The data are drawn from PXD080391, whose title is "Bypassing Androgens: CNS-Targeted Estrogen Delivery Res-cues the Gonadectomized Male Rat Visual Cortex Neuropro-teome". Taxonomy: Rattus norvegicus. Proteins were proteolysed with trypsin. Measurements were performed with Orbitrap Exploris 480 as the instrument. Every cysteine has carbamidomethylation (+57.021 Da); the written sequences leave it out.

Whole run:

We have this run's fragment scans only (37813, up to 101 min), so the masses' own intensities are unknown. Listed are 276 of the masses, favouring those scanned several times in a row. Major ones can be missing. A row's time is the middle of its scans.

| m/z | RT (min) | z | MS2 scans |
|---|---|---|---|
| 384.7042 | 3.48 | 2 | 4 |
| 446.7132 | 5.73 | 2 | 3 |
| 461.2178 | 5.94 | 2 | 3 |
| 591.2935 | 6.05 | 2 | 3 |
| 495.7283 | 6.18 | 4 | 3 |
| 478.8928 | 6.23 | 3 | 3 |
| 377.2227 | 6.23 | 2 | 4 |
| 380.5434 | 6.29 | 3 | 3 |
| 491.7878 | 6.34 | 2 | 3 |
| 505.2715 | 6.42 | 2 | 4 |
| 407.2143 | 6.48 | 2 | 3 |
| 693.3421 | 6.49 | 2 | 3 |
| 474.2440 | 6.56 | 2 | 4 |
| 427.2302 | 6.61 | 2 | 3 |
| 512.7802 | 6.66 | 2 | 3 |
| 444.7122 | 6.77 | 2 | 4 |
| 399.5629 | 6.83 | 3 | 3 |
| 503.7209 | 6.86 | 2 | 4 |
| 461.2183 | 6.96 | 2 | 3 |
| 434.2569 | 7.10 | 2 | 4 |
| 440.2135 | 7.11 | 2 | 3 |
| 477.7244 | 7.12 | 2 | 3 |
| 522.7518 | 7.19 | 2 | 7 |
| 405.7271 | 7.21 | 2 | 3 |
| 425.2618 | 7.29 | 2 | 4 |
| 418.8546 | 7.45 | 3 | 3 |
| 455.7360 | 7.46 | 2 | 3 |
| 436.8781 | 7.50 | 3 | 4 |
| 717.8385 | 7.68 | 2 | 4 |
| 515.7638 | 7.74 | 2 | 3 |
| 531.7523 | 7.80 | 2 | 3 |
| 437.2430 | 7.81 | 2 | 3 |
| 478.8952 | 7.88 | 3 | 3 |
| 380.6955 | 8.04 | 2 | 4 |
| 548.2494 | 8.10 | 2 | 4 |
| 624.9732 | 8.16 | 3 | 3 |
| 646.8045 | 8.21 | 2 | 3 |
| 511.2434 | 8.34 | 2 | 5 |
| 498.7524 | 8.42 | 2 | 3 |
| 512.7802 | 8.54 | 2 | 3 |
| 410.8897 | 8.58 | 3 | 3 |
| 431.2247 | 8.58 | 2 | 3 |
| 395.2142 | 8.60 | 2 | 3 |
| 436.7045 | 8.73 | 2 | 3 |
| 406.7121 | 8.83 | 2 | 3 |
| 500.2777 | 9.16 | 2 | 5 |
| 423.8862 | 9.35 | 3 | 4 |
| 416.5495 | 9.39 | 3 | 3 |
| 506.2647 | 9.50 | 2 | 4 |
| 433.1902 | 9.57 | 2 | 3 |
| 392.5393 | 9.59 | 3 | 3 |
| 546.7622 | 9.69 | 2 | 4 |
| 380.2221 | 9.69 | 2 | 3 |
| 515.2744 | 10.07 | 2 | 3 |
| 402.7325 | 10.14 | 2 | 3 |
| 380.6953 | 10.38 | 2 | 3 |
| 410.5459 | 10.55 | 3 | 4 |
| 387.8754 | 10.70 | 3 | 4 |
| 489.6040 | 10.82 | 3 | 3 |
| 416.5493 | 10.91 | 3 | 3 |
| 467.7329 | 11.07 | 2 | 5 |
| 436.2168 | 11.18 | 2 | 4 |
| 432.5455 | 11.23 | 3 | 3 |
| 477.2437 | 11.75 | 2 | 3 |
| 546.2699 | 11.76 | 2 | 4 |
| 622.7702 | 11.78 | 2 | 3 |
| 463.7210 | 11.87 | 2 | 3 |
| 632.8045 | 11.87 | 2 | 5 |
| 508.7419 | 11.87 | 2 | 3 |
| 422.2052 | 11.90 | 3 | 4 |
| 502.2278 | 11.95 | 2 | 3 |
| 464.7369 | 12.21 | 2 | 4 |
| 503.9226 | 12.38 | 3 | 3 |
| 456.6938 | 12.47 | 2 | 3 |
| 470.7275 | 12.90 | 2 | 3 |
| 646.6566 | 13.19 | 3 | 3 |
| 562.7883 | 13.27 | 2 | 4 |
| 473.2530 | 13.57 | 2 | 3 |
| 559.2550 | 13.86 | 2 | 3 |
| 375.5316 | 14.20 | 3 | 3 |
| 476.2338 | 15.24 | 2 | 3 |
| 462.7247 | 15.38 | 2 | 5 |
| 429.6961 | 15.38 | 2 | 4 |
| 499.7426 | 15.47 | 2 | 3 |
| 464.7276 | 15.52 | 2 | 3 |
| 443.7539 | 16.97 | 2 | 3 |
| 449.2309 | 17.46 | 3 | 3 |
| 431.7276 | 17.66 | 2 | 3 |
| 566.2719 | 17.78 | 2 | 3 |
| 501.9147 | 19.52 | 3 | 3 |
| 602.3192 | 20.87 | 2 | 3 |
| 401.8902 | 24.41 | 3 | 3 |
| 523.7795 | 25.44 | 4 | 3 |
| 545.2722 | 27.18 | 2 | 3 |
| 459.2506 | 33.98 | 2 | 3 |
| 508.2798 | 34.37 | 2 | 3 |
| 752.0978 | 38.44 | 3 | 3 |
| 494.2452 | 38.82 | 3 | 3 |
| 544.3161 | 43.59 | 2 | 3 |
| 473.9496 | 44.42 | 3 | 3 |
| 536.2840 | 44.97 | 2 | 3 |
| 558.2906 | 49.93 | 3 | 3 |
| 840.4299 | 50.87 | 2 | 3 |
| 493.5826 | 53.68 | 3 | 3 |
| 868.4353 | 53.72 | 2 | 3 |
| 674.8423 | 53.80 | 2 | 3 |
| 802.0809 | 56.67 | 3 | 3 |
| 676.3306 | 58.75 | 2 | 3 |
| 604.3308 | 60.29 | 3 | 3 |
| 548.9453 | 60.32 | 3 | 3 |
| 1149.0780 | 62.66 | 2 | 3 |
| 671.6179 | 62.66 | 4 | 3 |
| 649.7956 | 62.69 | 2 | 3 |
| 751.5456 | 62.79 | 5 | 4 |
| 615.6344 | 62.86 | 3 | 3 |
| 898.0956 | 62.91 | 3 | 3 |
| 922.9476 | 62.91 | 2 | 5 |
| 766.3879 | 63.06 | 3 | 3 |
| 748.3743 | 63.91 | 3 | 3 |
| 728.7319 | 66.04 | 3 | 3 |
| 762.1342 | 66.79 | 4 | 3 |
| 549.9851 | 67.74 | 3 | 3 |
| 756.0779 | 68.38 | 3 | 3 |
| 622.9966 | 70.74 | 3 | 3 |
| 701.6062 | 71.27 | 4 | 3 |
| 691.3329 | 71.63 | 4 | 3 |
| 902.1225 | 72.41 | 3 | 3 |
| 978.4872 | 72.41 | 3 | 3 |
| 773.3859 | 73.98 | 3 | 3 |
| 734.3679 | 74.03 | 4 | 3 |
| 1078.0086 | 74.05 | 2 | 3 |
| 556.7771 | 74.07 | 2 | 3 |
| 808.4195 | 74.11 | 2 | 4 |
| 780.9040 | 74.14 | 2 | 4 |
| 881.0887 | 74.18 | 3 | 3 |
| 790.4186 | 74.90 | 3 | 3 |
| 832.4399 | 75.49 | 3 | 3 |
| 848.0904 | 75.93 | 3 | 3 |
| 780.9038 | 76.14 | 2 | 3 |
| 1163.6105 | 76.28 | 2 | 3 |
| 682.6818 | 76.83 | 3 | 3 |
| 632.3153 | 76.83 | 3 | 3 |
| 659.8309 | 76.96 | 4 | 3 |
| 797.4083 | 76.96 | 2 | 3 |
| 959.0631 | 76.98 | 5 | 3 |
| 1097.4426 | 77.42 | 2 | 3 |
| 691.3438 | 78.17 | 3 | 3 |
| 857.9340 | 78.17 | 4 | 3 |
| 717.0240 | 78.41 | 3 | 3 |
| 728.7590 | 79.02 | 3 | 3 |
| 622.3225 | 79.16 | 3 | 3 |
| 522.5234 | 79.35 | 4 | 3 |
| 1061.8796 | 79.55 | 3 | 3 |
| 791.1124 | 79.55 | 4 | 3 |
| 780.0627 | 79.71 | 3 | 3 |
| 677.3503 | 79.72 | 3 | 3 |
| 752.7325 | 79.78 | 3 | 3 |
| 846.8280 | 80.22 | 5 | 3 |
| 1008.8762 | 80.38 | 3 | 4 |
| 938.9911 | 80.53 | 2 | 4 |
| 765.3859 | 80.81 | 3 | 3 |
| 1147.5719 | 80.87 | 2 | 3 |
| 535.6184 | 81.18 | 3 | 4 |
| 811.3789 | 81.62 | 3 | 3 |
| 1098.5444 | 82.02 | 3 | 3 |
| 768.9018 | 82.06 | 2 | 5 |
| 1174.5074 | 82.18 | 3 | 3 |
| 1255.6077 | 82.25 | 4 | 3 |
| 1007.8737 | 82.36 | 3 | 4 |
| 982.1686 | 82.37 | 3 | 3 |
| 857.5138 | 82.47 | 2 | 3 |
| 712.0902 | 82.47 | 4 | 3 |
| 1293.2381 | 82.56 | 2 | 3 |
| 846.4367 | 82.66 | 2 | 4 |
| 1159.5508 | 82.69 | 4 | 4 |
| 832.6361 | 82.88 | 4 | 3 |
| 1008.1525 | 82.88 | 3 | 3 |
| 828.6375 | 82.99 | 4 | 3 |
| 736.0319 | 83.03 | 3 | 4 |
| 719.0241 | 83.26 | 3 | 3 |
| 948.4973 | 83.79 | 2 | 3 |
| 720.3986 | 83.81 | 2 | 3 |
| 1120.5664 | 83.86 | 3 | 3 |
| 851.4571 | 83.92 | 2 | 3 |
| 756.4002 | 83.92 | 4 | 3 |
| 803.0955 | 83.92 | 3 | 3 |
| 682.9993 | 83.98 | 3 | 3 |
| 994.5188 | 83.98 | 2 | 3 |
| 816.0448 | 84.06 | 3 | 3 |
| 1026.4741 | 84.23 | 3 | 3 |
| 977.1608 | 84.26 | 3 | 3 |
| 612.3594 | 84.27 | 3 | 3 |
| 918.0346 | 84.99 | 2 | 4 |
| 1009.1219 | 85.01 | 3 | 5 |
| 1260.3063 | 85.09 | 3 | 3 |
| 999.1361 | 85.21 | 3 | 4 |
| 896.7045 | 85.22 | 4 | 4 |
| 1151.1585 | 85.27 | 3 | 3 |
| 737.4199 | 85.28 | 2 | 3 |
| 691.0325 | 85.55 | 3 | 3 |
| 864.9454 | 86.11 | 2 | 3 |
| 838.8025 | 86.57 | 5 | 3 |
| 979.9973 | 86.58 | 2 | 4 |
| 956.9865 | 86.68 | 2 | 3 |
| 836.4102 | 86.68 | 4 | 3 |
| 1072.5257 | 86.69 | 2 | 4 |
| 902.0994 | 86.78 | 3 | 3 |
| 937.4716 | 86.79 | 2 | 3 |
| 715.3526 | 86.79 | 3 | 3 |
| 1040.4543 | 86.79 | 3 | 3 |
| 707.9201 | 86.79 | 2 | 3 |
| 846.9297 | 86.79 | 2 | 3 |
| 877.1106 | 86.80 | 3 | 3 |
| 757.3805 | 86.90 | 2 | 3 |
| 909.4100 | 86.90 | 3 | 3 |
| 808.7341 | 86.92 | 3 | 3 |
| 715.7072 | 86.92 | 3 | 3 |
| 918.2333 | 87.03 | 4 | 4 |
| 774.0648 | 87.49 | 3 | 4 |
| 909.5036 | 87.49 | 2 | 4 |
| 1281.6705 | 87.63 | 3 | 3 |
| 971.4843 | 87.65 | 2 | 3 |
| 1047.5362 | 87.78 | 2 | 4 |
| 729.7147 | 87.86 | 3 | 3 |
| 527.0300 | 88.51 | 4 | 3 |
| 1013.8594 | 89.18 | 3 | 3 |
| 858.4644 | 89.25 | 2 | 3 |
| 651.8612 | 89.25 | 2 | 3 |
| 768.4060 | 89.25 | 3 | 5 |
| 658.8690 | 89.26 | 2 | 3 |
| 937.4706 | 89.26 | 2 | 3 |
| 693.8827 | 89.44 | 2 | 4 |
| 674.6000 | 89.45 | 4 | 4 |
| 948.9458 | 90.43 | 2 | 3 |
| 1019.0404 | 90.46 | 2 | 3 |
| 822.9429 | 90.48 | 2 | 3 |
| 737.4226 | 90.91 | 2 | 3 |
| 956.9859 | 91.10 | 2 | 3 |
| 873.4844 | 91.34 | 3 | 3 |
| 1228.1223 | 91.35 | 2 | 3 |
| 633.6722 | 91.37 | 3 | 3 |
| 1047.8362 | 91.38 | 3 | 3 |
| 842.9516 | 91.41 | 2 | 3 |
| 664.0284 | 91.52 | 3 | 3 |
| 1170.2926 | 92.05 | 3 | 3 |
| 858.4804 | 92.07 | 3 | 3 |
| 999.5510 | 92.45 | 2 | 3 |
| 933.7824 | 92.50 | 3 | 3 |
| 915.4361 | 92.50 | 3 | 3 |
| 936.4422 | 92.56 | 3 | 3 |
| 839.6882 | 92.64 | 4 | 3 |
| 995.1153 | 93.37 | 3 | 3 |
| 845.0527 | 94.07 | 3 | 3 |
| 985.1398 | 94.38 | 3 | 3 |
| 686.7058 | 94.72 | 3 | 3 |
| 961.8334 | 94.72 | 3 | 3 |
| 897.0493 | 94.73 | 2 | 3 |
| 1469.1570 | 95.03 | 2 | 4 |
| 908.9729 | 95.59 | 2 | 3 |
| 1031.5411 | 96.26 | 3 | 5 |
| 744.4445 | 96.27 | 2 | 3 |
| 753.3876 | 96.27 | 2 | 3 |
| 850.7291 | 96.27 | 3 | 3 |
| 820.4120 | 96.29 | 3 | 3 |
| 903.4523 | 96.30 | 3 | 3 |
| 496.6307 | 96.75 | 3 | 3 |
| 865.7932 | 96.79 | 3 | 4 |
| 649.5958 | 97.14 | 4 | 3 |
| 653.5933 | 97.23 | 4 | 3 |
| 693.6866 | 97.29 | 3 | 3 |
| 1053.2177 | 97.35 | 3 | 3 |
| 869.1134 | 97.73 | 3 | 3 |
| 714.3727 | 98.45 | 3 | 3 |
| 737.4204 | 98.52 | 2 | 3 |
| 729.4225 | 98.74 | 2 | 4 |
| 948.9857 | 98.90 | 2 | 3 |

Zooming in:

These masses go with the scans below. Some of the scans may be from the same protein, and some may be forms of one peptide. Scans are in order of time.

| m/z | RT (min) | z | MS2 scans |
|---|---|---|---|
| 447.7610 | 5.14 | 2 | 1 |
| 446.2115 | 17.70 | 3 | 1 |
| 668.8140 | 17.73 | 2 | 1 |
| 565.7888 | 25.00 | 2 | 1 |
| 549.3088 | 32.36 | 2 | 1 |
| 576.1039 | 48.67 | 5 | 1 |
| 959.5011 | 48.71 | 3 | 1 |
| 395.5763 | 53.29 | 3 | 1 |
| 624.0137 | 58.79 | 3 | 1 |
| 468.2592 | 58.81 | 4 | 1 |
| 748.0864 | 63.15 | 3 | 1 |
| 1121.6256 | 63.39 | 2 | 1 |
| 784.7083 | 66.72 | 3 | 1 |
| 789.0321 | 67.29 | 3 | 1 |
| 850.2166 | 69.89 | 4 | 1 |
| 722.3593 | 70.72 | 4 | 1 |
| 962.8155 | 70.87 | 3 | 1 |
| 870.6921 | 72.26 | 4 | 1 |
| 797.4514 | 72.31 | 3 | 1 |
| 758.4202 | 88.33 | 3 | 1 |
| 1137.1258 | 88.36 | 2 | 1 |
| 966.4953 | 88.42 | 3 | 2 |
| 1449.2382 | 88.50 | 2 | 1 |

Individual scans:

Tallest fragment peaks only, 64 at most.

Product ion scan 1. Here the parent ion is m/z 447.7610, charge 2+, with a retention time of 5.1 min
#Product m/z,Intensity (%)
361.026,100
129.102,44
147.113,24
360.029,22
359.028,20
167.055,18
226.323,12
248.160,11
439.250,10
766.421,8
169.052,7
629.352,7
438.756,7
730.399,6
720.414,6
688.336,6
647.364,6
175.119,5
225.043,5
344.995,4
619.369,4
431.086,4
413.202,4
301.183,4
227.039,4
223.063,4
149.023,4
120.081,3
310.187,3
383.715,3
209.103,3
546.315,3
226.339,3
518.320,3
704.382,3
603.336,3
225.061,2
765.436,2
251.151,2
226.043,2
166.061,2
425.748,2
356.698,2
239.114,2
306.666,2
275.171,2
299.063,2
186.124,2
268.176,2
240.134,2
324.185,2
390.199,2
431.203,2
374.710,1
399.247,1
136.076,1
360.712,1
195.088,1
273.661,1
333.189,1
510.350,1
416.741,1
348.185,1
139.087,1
Fragment assignments: 147.113 (y1+); 248.160 (y2+); 766.421 (y6+); 383.715 (y6++); 399.247 (b3+); 546.315 (b4+); 273.661 (b4++); 647.364 (b5+); 324.185 (b5++); 374.710 (b6++); 129.102 (y1-H2O+); 268.176 (b2-NH3+); 629.352 (b5-H2O+); 730.399 (b6-H2O+); 518.320 (a4+); 619.369 (a5+); 438.756 (p-H2O++); 439.250 (p-NH3++); 120.081 (Imm-F)
Suggested sequence: KRNFTTK
Certainty: very high
Source protein: Glutathione S-transferase LANCL1 (Lancl1, Q9QX69)

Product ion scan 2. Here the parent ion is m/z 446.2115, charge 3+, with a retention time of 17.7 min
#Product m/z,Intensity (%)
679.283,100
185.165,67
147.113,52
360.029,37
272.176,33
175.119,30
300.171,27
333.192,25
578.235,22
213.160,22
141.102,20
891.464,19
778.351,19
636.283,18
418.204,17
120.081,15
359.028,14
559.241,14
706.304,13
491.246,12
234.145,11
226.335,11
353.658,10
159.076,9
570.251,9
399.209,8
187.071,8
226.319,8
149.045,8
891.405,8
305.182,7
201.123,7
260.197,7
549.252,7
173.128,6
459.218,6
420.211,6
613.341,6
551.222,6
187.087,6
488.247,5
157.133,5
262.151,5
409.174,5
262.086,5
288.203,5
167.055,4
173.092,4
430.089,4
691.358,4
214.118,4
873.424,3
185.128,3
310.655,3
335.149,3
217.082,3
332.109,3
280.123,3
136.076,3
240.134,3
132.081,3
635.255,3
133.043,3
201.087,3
Fragment assignments: 147.113 (y1+); 234.145 (y2+); 305.182 (y3+); 420.211 (y4+); 549.252 (y5+); 636.283 (y6+); 217.082 (b2+); 173.092 (b3++); 459.218 (b8++); 570.251 (b5-H2O+)
Suggested sequence: ESKDQLSEDASK
Certainty: very high
Source protein: Secretogranin-2 (Scg2, P10362)

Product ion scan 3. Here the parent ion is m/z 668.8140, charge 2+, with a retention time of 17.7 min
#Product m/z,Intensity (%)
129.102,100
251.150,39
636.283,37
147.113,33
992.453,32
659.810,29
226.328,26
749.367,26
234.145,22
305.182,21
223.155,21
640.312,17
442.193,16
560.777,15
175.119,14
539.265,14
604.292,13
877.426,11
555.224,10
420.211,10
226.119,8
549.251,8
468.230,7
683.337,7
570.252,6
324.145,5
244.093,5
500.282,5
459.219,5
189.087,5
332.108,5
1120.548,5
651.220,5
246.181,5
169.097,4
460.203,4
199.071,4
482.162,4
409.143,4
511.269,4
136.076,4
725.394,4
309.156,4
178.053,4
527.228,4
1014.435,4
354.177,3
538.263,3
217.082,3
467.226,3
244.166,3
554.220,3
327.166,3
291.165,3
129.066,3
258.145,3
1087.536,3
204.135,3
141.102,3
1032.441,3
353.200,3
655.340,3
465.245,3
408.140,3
Same neutral mass as scan 2, in a different charge state and at about the same time. Shared peaks include that scan's b2+, b8++, y1+, y2+, y3+, y4+, y5+ and y6+.
Fragment assignments: 147.113 (y1+); 234.145 (y2+); 305.182 (y3+); 420.211 (y4+); 549.251 (y5+); 636.283 (y6+); 749.367 (y7+); 877.426 (y8+); 992.453 (y9+); 1120.548 (y10+); 560.777 (y10++); 604.292 (y11++); 217.082 (b2+); 460.203 (b4+); 459.219 (b8++); 1032.441 (b9+); 129.102 (y1-H2O+); 199.071 (b2-H2O+); 327.166 (b3-H2O+); 442.193 (b4-H2O+); 570.252 (b5-H2O+); 683.337 (b6-H2O+); 1014.435 (b9-H2O+); 189.087 (a2+); 659.810 (p-H2O++); 244.093 (internal DQ); 332.108 (internal SED)
Suggested sequence: ESKDQLSEDASK
Certainty: very high
Source protein: Secretogranin-2 (Scg2, P10362)

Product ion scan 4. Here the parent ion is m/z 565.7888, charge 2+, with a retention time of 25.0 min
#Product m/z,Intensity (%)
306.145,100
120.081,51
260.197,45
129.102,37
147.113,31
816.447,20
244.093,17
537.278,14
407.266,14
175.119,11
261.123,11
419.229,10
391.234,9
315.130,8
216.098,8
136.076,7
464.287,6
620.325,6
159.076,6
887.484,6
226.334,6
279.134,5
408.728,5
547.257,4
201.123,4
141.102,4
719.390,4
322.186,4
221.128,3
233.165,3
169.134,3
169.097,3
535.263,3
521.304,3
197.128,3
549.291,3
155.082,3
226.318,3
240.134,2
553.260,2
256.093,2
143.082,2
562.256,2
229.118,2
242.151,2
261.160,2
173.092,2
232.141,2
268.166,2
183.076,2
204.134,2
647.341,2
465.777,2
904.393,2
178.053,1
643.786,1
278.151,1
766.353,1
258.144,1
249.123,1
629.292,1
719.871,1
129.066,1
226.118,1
Fragment assignments: 147.113 (y1+); 549.291 (y5+); 620.325 (y6+); 719.390 (y7+); 816.447 (y8+); 408.728 (y8++); 887.484 (y9+); 244.093 (b2+); 315.130 (b3+); 129.102 (y1-H2O+); 216.098 (a2+); 240.134 (internal VAS-H2O); 258.144 (internal VAS); 268.166 (internal APV)
Suggested sequence: NEAPVASESVK
Certainty: very high
Source protein: Microtubule-associated protein 6 (Map6, Q63560)

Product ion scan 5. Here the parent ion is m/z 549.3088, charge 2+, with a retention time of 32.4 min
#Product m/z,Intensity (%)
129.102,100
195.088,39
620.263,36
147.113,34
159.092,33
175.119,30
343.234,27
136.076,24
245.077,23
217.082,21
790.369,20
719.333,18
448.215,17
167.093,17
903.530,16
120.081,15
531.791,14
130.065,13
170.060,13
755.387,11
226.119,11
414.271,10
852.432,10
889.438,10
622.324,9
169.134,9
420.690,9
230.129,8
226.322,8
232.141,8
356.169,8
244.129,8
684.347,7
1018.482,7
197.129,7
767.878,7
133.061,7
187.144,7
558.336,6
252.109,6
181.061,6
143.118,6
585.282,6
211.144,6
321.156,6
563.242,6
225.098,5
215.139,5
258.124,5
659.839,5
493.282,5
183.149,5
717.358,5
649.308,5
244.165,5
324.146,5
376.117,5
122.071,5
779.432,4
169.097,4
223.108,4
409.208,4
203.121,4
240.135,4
Fragment assignments: 147.113 (y1+); 343.234 (y3+); 414.271 (y4+); 903.530 (y9+); 195.088 (b2+); 252.109 (b3+); 585.282 (b6+); 684.347 (b7+); 755.387 (b8+); 852.432 (b9+); 129.102 (y1-H2O+); 167.093 (a2+); 226.119 (internal GSV-H2O); 244.129 (internal GSV); 120.081 (Imm-F)
Suggested sequence: GHGSVFVAPVK
Certainty: very high
Source protein: Microtubule-associated protein 6 (Map6, Q63560)
Further peaks fit a co-eluting peptide: WAQGGKEVAVGDSEGR [z=3] - 175.119 (y1+); 232.141 (y2+); 258.124 (b2+); 448.215 (y4+); 563.242 (y5+); 620.263 (y6+); 719.333 (y7+); 790.369 (y8+); 889.438 (y9+); 1018.482 (y10+)

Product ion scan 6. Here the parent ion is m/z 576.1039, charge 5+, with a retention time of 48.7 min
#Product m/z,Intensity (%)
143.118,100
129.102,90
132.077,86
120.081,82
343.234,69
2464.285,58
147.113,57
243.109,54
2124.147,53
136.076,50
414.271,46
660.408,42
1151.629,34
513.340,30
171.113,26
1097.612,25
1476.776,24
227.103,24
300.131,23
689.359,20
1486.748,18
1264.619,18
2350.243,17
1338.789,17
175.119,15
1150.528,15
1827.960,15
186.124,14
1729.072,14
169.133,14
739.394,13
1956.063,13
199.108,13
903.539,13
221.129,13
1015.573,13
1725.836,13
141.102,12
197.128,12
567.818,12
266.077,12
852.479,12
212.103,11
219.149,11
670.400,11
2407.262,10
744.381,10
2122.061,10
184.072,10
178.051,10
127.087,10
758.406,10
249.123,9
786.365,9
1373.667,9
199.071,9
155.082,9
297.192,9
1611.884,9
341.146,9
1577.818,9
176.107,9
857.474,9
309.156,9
Relative to scan 5, the neutral mass is about 1778.88 Da heavier. Shared peaks include that scan's y1+, y3+, y4+ and y9+.
Fragment assignments: 147.113 (y1+); 343.234 (y3+); 414.271 (y4+); 513.340 (y5+); 660.408 (y6+); 903.539 (y9+); 1097.612 (y11+); 1338.789 (y13+); 1611.884 (y16+); 1827.960 (y18+); 1956.063 (y19+); 2124.147 (y21+); 2350.243 (y23+); 2407.262 (y24+); 2464.285 (y25+); 243.109 (b2+); 300.131 (b3+); 129.102 (y1-H2O+); 127.087 (internal GP-CO); 143.118 (internal GL-CO); 155.082 (internal GP); 169.133 (internal PV-CO); 171.113 (internal GL); 186.124 (internal KG); 197.128 (internal PV); 199.108 (internal PE-CO); 212.103 (internal GGP); 227.103 (internal PE); 297.192 (internal PAK); 341.146 (internal GGPE); 120.081 (Imm-F)
Suggested sequence: NQGLGGPEPAKDTGTDLKGHGSVFVAPVK
Certainty: very high
Source protein: Microtubule-associated protein 6 (Map6, Q63560)

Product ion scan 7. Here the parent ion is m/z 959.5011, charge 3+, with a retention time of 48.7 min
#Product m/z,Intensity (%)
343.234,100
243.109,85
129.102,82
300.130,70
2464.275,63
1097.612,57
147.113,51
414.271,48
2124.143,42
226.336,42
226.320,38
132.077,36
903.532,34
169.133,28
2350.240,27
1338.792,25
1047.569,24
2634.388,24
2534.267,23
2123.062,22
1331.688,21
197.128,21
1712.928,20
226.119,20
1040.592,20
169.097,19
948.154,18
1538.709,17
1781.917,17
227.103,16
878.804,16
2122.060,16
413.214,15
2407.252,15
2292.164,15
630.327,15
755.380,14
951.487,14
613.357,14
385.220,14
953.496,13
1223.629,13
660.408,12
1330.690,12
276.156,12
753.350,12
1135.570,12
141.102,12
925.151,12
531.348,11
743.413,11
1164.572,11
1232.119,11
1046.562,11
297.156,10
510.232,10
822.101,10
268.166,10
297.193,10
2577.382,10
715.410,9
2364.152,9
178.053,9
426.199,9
The same neutral mass as scan 6, in a different charge state and at about the same time. Recurring here: scan 6's y6+, y9+, y11+, y13+, y21+, y23+, y24+ and y25+.
Fragment assignments: 147.113 (y1+); 343.234 (y3+); 414.271 (y4+); 660.408 (y6+); 903.532 (y9+); 1040.592 (y10+); 1097.612 (y11+); 613.357 (y12++); 1338.792 (y13+); 1712.928 (y17+); 2124.143 (y21+); 2350.240 (y23+); 2407.252 (y24+); 2464.275 (y25+); 2577.382 (y26+); 2634.388 (y27+); 878.804 (y27+++); 243.109 (b2+); 300.130 (b3+); 413.214 (b4+); 753.350 (b8+); 1164.572 (b12+); 1538.709 (b16+); 2364.152 (b24+); 1232.119 (b25++); 2534.267 (b26+); 129.102 (y1-H2O+); 1223.629 (y25-H2O++); 510.232 (b6-NH3+); 385.220 (a4+); 953.496 (p-H2O+++); 141.102 (internal PA-CO); 169.097 (internal PA); 169.133 (internal PV-CO); 197.128 (internal PV); 227.103 (internal PE); 268.166 (internal VAP); 297.193 (internal PAK)
Suggested sequence: NQGLGGPEPAKDTGTDLKGHGSVFVAPVK
Certainty: very high
Source protein: Microtubule-associated protein 6 (Map6, Q63560)

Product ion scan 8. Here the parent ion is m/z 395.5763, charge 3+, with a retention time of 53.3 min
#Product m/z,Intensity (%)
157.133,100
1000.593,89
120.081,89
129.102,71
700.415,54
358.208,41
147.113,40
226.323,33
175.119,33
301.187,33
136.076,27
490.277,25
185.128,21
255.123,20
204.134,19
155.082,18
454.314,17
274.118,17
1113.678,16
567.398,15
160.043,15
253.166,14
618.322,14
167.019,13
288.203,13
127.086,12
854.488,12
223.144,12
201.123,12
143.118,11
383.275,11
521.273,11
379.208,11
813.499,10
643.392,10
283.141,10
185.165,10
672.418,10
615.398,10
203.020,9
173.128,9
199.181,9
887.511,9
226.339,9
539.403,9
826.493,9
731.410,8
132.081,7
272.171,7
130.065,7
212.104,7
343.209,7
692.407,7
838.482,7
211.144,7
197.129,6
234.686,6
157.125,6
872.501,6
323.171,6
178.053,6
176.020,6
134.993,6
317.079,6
Fragment assignments: 147.113 (y1+); 204.134 (y2+); 301.187 (y3+); 358.208 (y4+); 521.273 (y5+); 618.322 (y6+); 731.410 (y7+); 887.511 (y8+); 1000.593 (y9+); 1113.678 (y10+); 185.128 (b2+); 454.314 (b4+); 567.398 (b5+); 129.102 (y1-H2O+); 157.133 (a2+); 539.403 (a5+); 212.104 (internal GPG); 383.275 (internal LLR); 136.076 (Imm-Y)
Suggested sequence: ALLRLPYGPGK
Certainty: very high
Source protein: Secretogranin-2 (Scg2, P10362)

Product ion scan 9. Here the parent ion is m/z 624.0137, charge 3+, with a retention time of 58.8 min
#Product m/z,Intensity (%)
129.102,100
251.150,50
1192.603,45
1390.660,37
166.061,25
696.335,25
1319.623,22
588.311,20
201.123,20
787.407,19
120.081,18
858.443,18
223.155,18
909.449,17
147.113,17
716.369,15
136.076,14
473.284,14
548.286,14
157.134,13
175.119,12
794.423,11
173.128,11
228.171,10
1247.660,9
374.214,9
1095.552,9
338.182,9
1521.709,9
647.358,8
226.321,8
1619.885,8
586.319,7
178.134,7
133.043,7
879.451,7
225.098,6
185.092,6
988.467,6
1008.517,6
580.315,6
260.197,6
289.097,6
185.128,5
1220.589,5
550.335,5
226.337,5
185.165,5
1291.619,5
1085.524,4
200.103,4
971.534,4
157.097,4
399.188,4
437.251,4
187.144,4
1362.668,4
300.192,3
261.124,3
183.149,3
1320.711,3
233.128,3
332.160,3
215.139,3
Fragment assignments: 147.113 (y1+); 260.197 (y2+); 548.286 (y4+); 647.358 (y5+); 794.423 (y6+); 909.449 (y7+); 1008.517 (y8+); 1095.552 (y9+); 1192.603 (y10+); 1619.885 (y14+); 586.319 (y15+++); 251.150 (b2+); 338.182 (b3+); 550.335 (b5+); 129.102 (y1-H2O+); 223.155 (a2+); 300.192 (internal SLV); 399.188 (internal PSVD); 437.251 (internal HSLV); 120.081 (Imm-F); 133.043 (Imm-C(cam))
Suggested sequence: LHSLVKPSVDFVCQLK
Certainty: very high
Source protein: Glutathione S-transferase LANCL1 (Lancl1, Q9QX69)

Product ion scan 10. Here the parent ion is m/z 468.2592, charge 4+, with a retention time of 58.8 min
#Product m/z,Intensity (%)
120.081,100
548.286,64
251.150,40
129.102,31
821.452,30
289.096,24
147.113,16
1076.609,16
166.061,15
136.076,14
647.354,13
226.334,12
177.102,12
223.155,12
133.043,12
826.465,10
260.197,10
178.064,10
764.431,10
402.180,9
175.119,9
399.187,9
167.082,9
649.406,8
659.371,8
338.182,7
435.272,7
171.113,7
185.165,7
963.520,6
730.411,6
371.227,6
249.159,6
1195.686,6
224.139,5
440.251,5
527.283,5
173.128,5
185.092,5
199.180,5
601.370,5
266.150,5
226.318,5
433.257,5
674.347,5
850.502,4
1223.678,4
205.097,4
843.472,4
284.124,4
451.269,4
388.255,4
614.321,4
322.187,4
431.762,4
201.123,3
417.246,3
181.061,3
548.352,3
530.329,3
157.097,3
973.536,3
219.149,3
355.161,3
The same neutral mass as scan 9, in a different charge state and at about the same time. Recurring here: that scan's b2+, b3+, y1+, y2+, y4+ and y5+.
Fragment assignments: 147.113 (y1+); 260.197 (y2+); 388.255 (y3+); 548.286 (y4+); 647.354 (y5+); 251.150 (b2+); 338.182 (b3+); 451.269 (b4+); 431.762 (b8++); 1076.609 (b10+); 1223.678 (b11+); 129.102 (y1-H2O+); 371.227 (y3-NH3+); 433.257 (b4-H2O+); 223.155 (a2+); 1195.686 (a11+); 157.097 (internal PS-CO); 167.082 (internal PS-H2O); 173.128 (internal SL-CO); 185.092 (internal PS); 201.123 (internal SL); 289.096 (internal CQ); 399.187 (internal PSVD); 402.180 (internal CQL); 120.081 (Imm-F); 133.043 (Imm-C(cam))
Suggested sequence: LHSLVKPSVDFVCQLK
Certainty: high
Source protein: Glutathione S-transferase LANCL1 (Lancl1, Q9QX69)

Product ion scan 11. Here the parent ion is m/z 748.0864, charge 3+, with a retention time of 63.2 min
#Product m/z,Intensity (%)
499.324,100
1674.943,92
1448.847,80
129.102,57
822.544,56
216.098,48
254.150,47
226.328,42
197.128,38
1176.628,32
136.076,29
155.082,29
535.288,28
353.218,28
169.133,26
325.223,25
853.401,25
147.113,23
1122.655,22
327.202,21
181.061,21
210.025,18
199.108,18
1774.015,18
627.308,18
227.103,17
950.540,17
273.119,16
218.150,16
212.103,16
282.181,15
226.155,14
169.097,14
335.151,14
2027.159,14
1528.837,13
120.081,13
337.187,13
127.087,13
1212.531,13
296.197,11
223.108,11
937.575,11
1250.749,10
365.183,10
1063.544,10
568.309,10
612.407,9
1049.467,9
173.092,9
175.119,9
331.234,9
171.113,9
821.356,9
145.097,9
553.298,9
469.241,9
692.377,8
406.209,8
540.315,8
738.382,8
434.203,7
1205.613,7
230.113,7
Fragment assignments: 147.113 (y1+); 218.150 (y2+); 331.234 (y3+); 499.324 (y5+); 612.407 (y6+); 822.544 (y8+); 937.575 (y9+); 1122.655 (y11+); 1250.749 (y12+); 1448.847 (y14+); 1674.943 (y16+); 1774.015 (y17+); 2027.159 (y20+); 216.098 (b2+); 273.119 (b3+); 469.241 (b5+); 568.309 (b6+); 129.102 (y1-H2O+); 540.315 (a6+); 254.150 (internal GPV); 282.181 (internal IPA); 296.197 (internal PVV); 327.202 (internal PTK); 353.218 (internal GPVV); 553.298 (internal PEPTK); 627.308 (internal PTKGQD)
Suggested sequence: SQGPVVPEPTKGQDPIIPALAK
Certainty: very high
Source protein: Microtubule-associated protein 6 (Map6, Q63560)

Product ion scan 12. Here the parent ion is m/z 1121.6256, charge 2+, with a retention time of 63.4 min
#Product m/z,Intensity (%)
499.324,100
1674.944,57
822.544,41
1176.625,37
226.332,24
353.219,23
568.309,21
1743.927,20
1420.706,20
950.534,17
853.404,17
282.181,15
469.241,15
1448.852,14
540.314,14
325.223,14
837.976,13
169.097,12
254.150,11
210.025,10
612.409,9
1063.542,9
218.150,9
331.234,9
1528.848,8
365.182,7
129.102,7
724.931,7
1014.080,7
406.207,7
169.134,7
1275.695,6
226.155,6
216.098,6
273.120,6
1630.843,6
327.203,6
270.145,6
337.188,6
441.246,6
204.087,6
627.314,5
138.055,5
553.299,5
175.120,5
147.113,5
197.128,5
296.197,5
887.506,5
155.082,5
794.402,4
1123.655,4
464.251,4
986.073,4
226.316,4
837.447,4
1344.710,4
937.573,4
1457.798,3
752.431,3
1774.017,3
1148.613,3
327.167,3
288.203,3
Same neutral mass as scan 11, at another charge and at about the same time. The peaks in common include that scan's y3+, y5+, y6+, y8+, y9+, y14+, y16+ and y17+.
Fragment assignments: 147.113 (y1+); 218.150 (y2+); 331.234 (y3+); 499.324 (y5+); 612.409 (y6+); 822.544 (y8+); 937.573 (y9+); 1448.852 (y14+); 724.931 (y14++); 1674.944 (y16+); 837.976 (y16++); 1774.017 (y17+); 887.506 (y17++); 1014.080 (y20++); 216.098 (b2+); 273.120 (b3+); 469.241 (b5+); 568.309 (b6+); 794.402 (b8+); 1420.706 (b14+); 1630.843 (b16+); 1743.927 (b17+); 129.102 (y1-H2O+); 441.246 (a5+); 540.314 (a6+); 155.082 (internal GP); 169.097 (internal PA); 169.134 (internal PV-CO); 197.128 (internal PV); 254.150 (internal GPV); 282.181 (internal IPA); 296.197 (internal PVV); 327.203 (internal PTK); 353.219 (internal GPVV); 553.299 (internal PEPTK); 627.314 (internal PTKGQD)
Suggested sequence: SQGPVVPEPTKGQDPIIPALAK
Certainty: very high
Source protein: Microtubule-associated protein 6 (Map6, Q63560)

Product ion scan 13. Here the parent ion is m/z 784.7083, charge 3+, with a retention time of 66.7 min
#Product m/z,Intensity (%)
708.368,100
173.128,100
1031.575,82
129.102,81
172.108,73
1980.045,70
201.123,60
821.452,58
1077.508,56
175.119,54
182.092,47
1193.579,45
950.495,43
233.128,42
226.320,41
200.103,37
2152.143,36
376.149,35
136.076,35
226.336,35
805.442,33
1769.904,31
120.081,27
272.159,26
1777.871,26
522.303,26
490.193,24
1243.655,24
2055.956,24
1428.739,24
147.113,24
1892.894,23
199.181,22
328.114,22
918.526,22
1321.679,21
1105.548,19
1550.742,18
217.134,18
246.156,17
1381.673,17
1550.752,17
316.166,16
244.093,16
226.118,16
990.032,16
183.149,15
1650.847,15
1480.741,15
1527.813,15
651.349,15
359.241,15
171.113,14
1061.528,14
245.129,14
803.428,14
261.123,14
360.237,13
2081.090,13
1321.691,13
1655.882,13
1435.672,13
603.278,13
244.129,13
Fragment assignments: 175.119 (y1+); 246.156 (y2+); 359.241 (y3+); 522.303 (y4+); 651.349 (y5+); 708.368 (y6+); 821.452 (y7+); 950.495 (y8+); 1193.579 (y10+); 1321.679 (y11+); 1550.742 (y13+); 1777.871 (y15+); 1892.894 (y16+); 2055.956 (y17+); 200.103 (b2+); 1061.528 (y9-NH3+); 182.092 (b2-H2O+); 172.108 (a2+); 376.149 (internal PYD); 490.193 (internal PYDN); 603.278 (internal PYDNL); 136.076 (Imm-Y)
Suggested sequence: QAPYDNLNDKDQELGEYLAR
Certainty: very high
Source protein: Secretogranin-2 (Scg2, P10362)

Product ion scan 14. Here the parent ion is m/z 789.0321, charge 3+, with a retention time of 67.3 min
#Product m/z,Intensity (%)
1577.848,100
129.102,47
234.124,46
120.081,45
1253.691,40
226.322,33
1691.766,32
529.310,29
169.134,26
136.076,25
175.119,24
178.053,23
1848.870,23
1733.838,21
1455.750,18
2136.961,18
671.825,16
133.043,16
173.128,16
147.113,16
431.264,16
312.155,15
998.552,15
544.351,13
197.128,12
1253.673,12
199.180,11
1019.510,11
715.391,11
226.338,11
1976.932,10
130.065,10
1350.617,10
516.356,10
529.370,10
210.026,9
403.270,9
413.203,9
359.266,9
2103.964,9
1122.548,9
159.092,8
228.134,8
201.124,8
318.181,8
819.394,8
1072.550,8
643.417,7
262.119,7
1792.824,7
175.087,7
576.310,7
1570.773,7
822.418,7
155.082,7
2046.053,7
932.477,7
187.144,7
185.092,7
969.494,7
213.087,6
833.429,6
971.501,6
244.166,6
Fragment assignments: 147.113 (y1+); 529.310 (y4+); 715.391 (y5+); 971.501 (y7+); 1072.550 (y8+); 1691.766 (y13+); 1792.824 (y14+); 2103.964 (y17+); 262.119 (b2+); 129.102 (y1-H2O+); 234.124 (a2+); 312.155 (internal PVD); 413.203 (internal PVDT); 120.081 (Imm-F); 136.076 (Imm-Y); 159.092 (Imm-W)
Suggested sequence: NFPVDTPDDYETQQWPERK
Certainty: high
Source protein: Secretogranin-2 (Scg2, P10362)

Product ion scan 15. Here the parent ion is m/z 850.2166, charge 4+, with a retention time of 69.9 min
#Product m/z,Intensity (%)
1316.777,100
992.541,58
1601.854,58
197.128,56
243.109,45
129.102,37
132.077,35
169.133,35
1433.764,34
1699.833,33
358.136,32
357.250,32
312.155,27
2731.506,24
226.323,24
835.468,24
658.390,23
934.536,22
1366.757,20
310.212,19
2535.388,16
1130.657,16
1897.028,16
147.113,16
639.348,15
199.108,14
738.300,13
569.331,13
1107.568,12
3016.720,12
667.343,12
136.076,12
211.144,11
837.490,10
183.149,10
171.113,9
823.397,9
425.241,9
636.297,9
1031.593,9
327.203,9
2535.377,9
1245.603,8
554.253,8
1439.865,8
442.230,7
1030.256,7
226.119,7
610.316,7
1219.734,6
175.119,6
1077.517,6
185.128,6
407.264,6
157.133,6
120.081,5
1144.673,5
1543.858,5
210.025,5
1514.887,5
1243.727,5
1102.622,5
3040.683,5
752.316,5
Fragment assignments: 147.113 (y1+); 357.250 (y3+); 569.331 (y5+); 992.541 (y10+); 1107.568 (y11+); 1433.764 (y14+); 1601.854 (y16+); 1897.028 (y19+); 2535.377 (y25+); 2731.506 (y27+); 3040.683 (y30+); 243.109 (b2+); 358.136 (b3+); 554.253 (b5+); 667.343 (b6+); 129.102 (y1-H2O+); 639.348 (a6+); 310.212 (internal PVI); 312.155 (internal DPV); 327.203 (internal PTK); 407.264 (internal PVIP); 425.241 (internal DPVI); 442.230 (internal PTKD); 610.316 (internal PAPTKD)
Suggested sequence: NQDPVIPVPLKGQDPVVPAPTKDPGPTAPDPLK
Certainty: high
Source protein: Microtubule-associated protein 6 (Map6, Q63560)

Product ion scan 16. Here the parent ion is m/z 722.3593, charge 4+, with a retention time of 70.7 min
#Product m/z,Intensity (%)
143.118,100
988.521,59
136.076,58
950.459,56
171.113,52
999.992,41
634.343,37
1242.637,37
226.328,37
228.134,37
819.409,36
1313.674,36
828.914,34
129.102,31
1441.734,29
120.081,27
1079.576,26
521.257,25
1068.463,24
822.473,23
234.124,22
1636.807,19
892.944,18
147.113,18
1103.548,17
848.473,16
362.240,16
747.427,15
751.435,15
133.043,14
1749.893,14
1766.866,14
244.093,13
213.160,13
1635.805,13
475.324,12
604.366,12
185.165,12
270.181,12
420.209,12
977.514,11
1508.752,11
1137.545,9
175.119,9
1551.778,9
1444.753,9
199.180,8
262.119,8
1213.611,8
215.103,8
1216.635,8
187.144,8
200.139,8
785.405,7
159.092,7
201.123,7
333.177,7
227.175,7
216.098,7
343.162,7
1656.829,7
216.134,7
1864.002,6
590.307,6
Fragment assignments: 147.113 (y1+); 333.177 (y3+); 420.209 (y4+); 521.257 (y5+); 634.343 (y6+); 747.427 (y7+); 848.473 (y8+); 977.514 (y9+); 1137.545 (y10+); 262.119 (b2+); 1508.752 (b13+); 1636.807 (b14+); 1749.893 (b15+); 129.102 (y1-H2O+); 234.124 (a2+); 120.081 (Imm-F); 133.043 (Imm-C(cam))
Suggested sequence: NFGEEKIPQSHIQQICETILTSGEK
Certainty: high
Source protein: Glutathione S-transferase LANCL1 (Lancl1, Q9QX69)

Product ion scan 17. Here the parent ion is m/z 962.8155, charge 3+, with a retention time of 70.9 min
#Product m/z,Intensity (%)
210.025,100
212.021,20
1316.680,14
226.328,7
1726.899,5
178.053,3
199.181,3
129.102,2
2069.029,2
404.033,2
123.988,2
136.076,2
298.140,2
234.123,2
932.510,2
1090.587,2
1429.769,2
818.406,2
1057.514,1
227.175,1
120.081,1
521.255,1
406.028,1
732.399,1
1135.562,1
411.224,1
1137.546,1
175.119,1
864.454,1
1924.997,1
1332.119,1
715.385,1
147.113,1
Same neutral mass as scan 16, at another charge and at about the same time. The peaks in common include that scan's y1+, y5+ and y10+.
Fragment assignments: 147.113 (y1+); 521.255 (y5+); 1137.546 (y10+); 2069.029 (y18+); 818.406 (b7+); 129.102 (y1-H2O+); 234.123 (a2+); 120.081 (Imm-F)
Suggested sequence: NFGEEKIPQSHIQQICETILTSGEK
Certainty: low
Source protein: Glutathione S-transferase LANCL1 (Lancl1, Q9QX69), if the peptide is right
Further peaks fit a co-eluting peptide: LIDDYGVEEEPAELPEGTSLTVDNKR [z=3] - 175.119 (y1+); 227.175 (b2+); 732.399 (y6+); 932.510 (y8+); 1090.587 (y10+); 1316.680 (y12+); 1429.769 (y13+); 1726.899 (y16+)

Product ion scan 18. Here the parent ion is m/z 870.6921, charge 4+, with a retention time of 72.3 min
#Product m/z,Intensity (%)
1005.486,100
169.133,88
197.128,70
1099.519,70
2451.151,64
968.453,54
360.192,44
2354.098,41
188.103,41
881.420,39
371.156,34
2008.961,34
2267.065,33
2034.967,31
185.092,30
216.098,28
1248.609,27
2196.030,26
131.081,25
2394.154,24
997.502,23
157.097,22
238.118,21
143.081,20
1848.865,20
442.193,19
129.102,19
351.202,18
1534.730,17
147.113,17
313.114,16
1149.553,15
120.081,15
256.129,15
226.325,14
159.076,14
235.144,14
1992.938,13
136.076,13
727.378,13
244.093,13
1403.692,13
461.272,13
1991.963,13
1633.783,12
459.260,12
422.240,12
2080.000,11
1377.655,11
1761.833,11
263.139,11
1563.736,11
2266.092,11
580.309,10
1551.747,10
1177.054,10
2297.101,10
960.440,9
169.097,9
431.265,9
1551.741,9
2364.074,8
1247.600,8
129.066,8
Fragment assignments: 1551.747 (y14+); 244.093 (b2+); 1534.730 (y14-NH3+); 313.114 (b3-H2O+); 216.098 (a2+); 120.081 (Imm-F)
Suggested sequence: DQSFPAPAPTPLKDPGPVIPEPEKDGAPMVPER
Certainty: low
Source protein: Microtubule-associated protein 6 (Map6, Q63560), if the peptide is right
Further peaks fit a co-eluting peptide: NTPVYVSSPTWENHNGVFSAAGFK [z=3] - 147.113 (y1+); 351.202 (y3+); 422.240 (y4+); 580.309 (y6+); 727.378 (y7+); 1248.609 (y12+); 1377.655 (y13+); 1563.736 (y14+); 1761.833 (y16+); 1848.865 (y17+); 2034.967 (y19+); 2297.101 (y21+); 2394.154 (y22+)

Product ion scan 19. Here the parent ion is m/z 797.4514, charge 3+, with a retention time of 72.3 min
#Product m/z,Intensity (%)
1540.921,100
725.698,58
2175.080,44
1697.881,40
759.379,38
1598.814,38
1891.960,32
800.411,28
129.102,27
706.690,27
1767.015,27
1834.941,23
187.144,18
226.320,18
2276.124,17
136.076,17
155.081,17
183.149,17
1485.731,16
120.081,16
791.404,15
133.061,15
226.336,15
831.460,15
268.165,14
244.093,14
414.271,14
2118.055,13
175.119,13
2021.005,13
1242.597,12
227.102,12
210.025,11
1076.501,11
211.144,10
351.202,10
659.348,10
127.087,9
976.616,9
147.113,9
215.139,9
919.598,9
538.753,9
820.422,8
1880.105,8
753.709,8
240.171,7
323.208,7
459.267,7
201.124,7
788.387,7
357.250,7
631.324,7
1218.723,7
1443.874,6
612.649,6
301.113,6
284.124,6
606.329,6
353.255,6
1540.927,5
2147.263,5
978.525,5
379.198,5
Fragment assignments: 147.113 (y1+); 357.250 (y3+); 414.271 (y4+); 919.598 (y9+); 976.616 (y10+); 1218.723 (y12+); 1443.874 (y14+); 1540.921 (y15+); 1767.015 (y17+); 1880.105 (y18+); 2147.263 (y21+); 244.093 (b2+); 301.113 (b3+); 129.102 (y1-H2O+); 606.329 (b6-H2O+); 268.165 (internal GPI); 323.208 (internal PPK); 351.202 (internal GPPV)
Suggested sequence: DQGPILPEPPKNQGPPVVLGPIK
Certainty: very high
Source protein: Microtubule-associated protein 6 (Map6, Q63560)

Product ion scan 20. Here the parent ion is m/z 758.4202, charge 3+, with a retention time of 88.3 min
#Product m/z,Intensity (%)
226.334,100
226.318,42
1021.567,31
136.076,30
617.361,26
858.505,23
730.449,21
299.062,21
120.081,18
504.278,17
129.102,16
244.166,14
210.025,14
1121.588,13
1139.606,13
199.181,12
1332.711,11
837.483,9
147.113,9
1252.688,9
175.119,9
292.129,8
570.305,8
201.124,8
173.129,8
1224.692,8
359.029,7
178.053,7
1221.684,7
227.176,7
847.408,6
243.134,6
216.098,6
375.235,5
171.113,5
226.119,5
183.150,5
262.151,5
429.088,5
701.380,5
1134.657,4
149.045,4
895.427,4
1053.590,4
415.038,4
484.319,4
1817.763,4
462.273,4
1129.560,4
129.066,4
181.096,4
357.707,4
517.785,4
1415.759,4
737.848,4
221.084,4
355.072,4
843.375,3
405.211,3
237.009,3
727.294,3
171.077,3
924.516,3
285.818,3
Fragment assignments: 175.119 (y1+); 262.151 (y2+); 375.235 (y3+); 504.278 (y4+); 617.361 (y5+); 730.449 (y6+); 858.505 (y7+); 1021.567 (y8+); 1134.657 (y9+); 1221.684 (y10+); 227.176 (b2+); 837.483 (b7+); 924.516 (b8+); 1139.606 (b10+); 570.305 (b10++); 1252.688 (b11+); 1415.759 (b12+); 1332.711 (y11-NH3+); 517.785 (b9-H2O++); 1121.588 (b10-H2O+); 199.181 (a2+); 1224.692 (a11+); 173.129 (internal SI-CO); 201.124 (internal SI); 216.098 (internal SQ); 243.134 (internal LE); 292.129 (internal YQ); 405.211 (internal IYQ); 136.076 (Imm-Y)
Suggested sequence: LLERPLDSQSIYQLIEISR
Certainty: very high
Source protein: Secretogranin-2 (Scg2, P10362)

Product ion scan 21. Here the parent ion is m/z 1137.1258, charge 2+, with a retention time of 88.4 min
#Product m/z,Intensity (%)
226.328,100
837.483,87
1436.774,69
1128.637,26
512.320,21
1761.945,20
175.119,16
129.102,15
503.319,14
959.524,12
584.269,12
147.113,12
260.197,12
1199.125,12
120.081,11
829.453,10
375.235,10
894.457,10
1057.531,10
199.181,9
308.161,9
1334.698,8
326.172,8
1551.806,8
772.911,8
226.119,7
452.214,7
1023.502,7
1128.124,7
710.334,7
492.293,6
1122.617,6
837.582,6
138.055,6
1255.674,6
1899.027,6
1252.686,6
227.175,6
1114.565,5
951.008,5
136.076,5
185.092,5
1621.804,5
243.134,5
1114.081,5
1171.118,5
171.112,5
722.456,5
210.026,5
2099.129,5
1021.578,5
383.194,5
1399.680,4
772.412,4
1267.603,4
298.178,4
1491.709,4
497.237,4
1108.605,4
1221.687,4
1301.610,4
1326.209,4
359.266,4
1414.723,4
The same neutral mass as scan 20, in a different charge state and at about the same time. Recurring here: that scan's b2+, b7+, b11+, y1+, y3+, y8+ and y10+.
Fragment assignments: 175.119 (y1+); 375.235 (y3+); 1021.578 (y8+); 1221.687 (y10+); 1436.774 (y12+); 1551.806 (y13+); 1761.945 (y15+); 959.524 (y16++); 227.175 (b2+); 512.320 (b4+); 722.456 (b6+); 837.483 (b7+); 1252.686 (b11+); 772.412 (b13++); 1899.027 (b16+); 2099.129 (b18+); 951.008 (y16-NH3++); 199.181 (a2+); 1128.124 (p-H2O++); 243.134 (internal LE); 326.172 (internal PLD); 136.076 (Imm-Y); 772.911 (b13++ iso1)
Suggested sequence: LLERPLDSQSIYQLIEISR
Certainty: very high
Source protein: Secretogranin-2 (Scg2, P10362)

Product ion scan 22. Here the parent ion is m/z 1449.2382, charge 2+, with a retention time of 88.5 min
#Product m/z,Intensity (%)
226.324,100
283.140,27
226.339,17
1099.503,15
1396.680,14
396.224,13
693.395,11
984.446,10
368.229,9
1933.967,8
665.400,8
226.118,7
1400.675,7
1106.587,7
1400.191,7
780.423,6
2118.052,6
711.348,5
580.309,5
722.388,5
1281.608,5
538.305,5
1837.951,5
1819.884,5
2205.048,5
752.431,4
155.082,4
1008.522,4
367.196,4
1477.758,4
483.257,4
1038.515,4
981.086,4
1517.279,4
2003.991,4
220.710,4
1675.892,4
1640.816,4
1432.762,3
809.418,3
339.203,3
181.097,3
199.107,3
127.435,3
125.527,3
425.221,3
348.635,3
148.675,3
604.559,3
Fragment assignments: 1099.503 (y10+); 1396.680 (y13+); 1640.816 (y15+); 1933.967 (y18+); 2118.052 (y20+); 155.082 (b2+); 283.140 (b3+); 396.224 (b4+); 693.395 (b7+); 780.423 (b8+); 984.446 (y9-H2O+); 1281.608 (y12-H2O+); 1008.522 (b20-NH3++); 368.229 (a4+); 665.400 (a7+); 752.431 (a8+); 339.203 (internal PQL); 425.221 (internal PPVM); 538.305 (internal PPVMI); 711.348 (internal PHAEYI)
Suggested sequence: GPQLPTVSPSPPVMIPTVPHAEYIEGSP
Certainty: high
Source protein: Microtubule-associated protein 6 (Map6, Q63560)

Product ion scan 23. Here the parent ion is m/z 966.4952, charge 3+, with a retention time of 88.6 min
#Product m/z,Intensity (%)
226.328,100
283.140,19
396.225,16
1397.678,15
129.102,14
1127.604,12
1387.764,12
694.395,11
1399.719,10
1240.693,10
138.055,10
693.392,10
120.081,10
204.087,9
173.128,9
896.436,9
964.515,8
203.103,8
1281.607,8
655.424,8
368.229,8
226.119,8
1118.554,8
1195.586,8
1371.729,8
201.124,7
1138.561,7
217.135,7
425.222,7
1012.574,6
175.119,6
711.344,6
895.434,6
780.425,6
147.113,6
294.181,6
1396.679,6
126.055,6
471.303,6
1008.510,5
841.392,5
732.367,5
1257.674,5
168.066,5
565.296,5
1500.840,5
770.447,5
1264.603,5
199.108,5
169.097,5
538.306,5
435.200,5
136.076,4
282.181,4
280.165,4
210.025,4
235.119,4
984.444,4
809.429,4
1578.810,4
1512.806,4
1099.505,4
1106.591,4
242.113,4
Same neutral mass as scan 22, in a different charge state and at about the same time. The peaks in common include that scan's b3+, b4+, b7+, b8+, y10+ and y13+.
Fragment assignments: 203.103 (y2+); 1099.505 (y10+); 1396.679 (y13+); 283.140 (b3+); 396.225 (b4+); 693.392 (b7+); 780.425 (b8+); 964.515 (b10+); 1257.674 (b13+); 242.113 (y3-H2O+); 984.444 (y9-H2O+); 1281.607 (y12-H2O+); 368.229 (a4+); 136.076 (Imm-Y)
Suggested sequence: GPQLPTVSPSPPVMIPTVPHAEYIEGSP
Certainty: high
Source protein: Microtubule-associated protein 6 (Map6, Q63560)

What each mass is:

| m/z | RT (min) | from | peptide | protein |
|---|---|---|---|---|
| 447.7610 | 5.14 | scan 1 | KRNFTTK | Lancl1 |
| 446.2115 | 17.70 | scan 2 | ESKDQLSEDASK | Scg2 |
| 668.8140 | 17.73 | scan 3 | ESKDQLSEDASK | Scg2 |
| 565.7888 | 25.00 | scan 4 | NEAPVASESVK | Map6 |
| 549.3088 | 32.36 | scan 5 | GHGSVFVAPVK | Map6 |
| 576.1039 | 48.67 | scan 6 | NQGLGGPEPAKDTGTDLKGHGSVFVAPVK | Map6 |
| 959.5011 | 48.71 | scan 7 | NQGLGGPEPAKDTGTDLKGHGSVFVAPVK | Map6 |
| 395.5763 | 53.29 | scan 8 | ALLRLPYGPGK | Scg2 |
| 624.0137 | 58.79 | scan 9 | LHSLVKPSVDFVCQLK | Lancl1 |
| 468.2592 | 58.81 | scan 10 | LHSLVKPSVDFVCQLK | Lancl1 |
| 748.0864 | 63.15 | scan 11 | SQGPVVPEPTKGQDPIIPALAK | Map6 |
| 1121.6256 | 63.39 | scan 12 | SQGPVVPEPTKGQDPIIPALAK | Map6 |
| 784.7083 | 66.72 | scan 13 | QAPYDNLNDKDQELGEYLAR | Scg2 |
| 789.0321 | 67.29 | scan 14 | NFPVDTPDDYETQQWPERK | Scg2 |
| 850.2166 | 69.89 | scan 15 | NQDPVIPVPLKGQDPVVPAPTKDPGPTAPDPLK | Map6 |
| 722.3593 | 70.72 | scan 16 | NFGEEKIPQSHIQQICETILTSGEK | Lancl1 |
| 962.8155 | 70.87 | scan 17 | NFGEEKIPQSHIQQICETILTSGEK (uncertain) | Lancl1, if the peptide is right |
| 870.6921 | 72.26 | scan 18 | DQSFPAPAPTPLKDPGPVIPEPEKDGAPMVPER (uncertain) | Map6, if the peptide is right |
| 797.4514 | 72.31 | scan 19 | DQGPILPEPPKNQGPPVVLGPIK | Map6 |
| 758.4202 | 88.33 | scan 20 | LLERPLDSQSIYQLIEISR | Scg2 |
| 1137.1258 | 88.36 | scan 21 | LLERPLDSQSIYQLIEISR | Scg2 |
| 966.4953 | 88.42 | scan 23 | GPQLPTVSPSPPVMIPTVPHAEYIEGSP | Map6 |
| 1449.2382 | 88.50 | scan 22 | GPQLPTVSPSPPVMIPTVPHAEYIEGSP | Map6 |

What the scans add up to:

- Scans 1, 9, 10 and 16: 3 peptides of Glutathione S-transferase LANCL1 (Lancl1, Q9QX69). These scans cover residues 168-192, 196-202 and 240-255 of its 399 residues. Scan 17 may belong here too.
- Scans 2, 3, 8, 13, 14, 20 and 21: 5 peptides of Secretogranin-2 (Scg2, P10362). These scans cover residues 144-162, 300-311, 340-358, 464-474 and 493-512 of its 619 residues.
- Scans 4, 5, 6, 7, 11, 12, 15, 19, 22 and 23: 7 peptides of Microtubule-associated protein 6 (Map6, Q63560). These scans cover residues 802-919 and 925-952 of its 952 residues. Scan 18 may belong here too.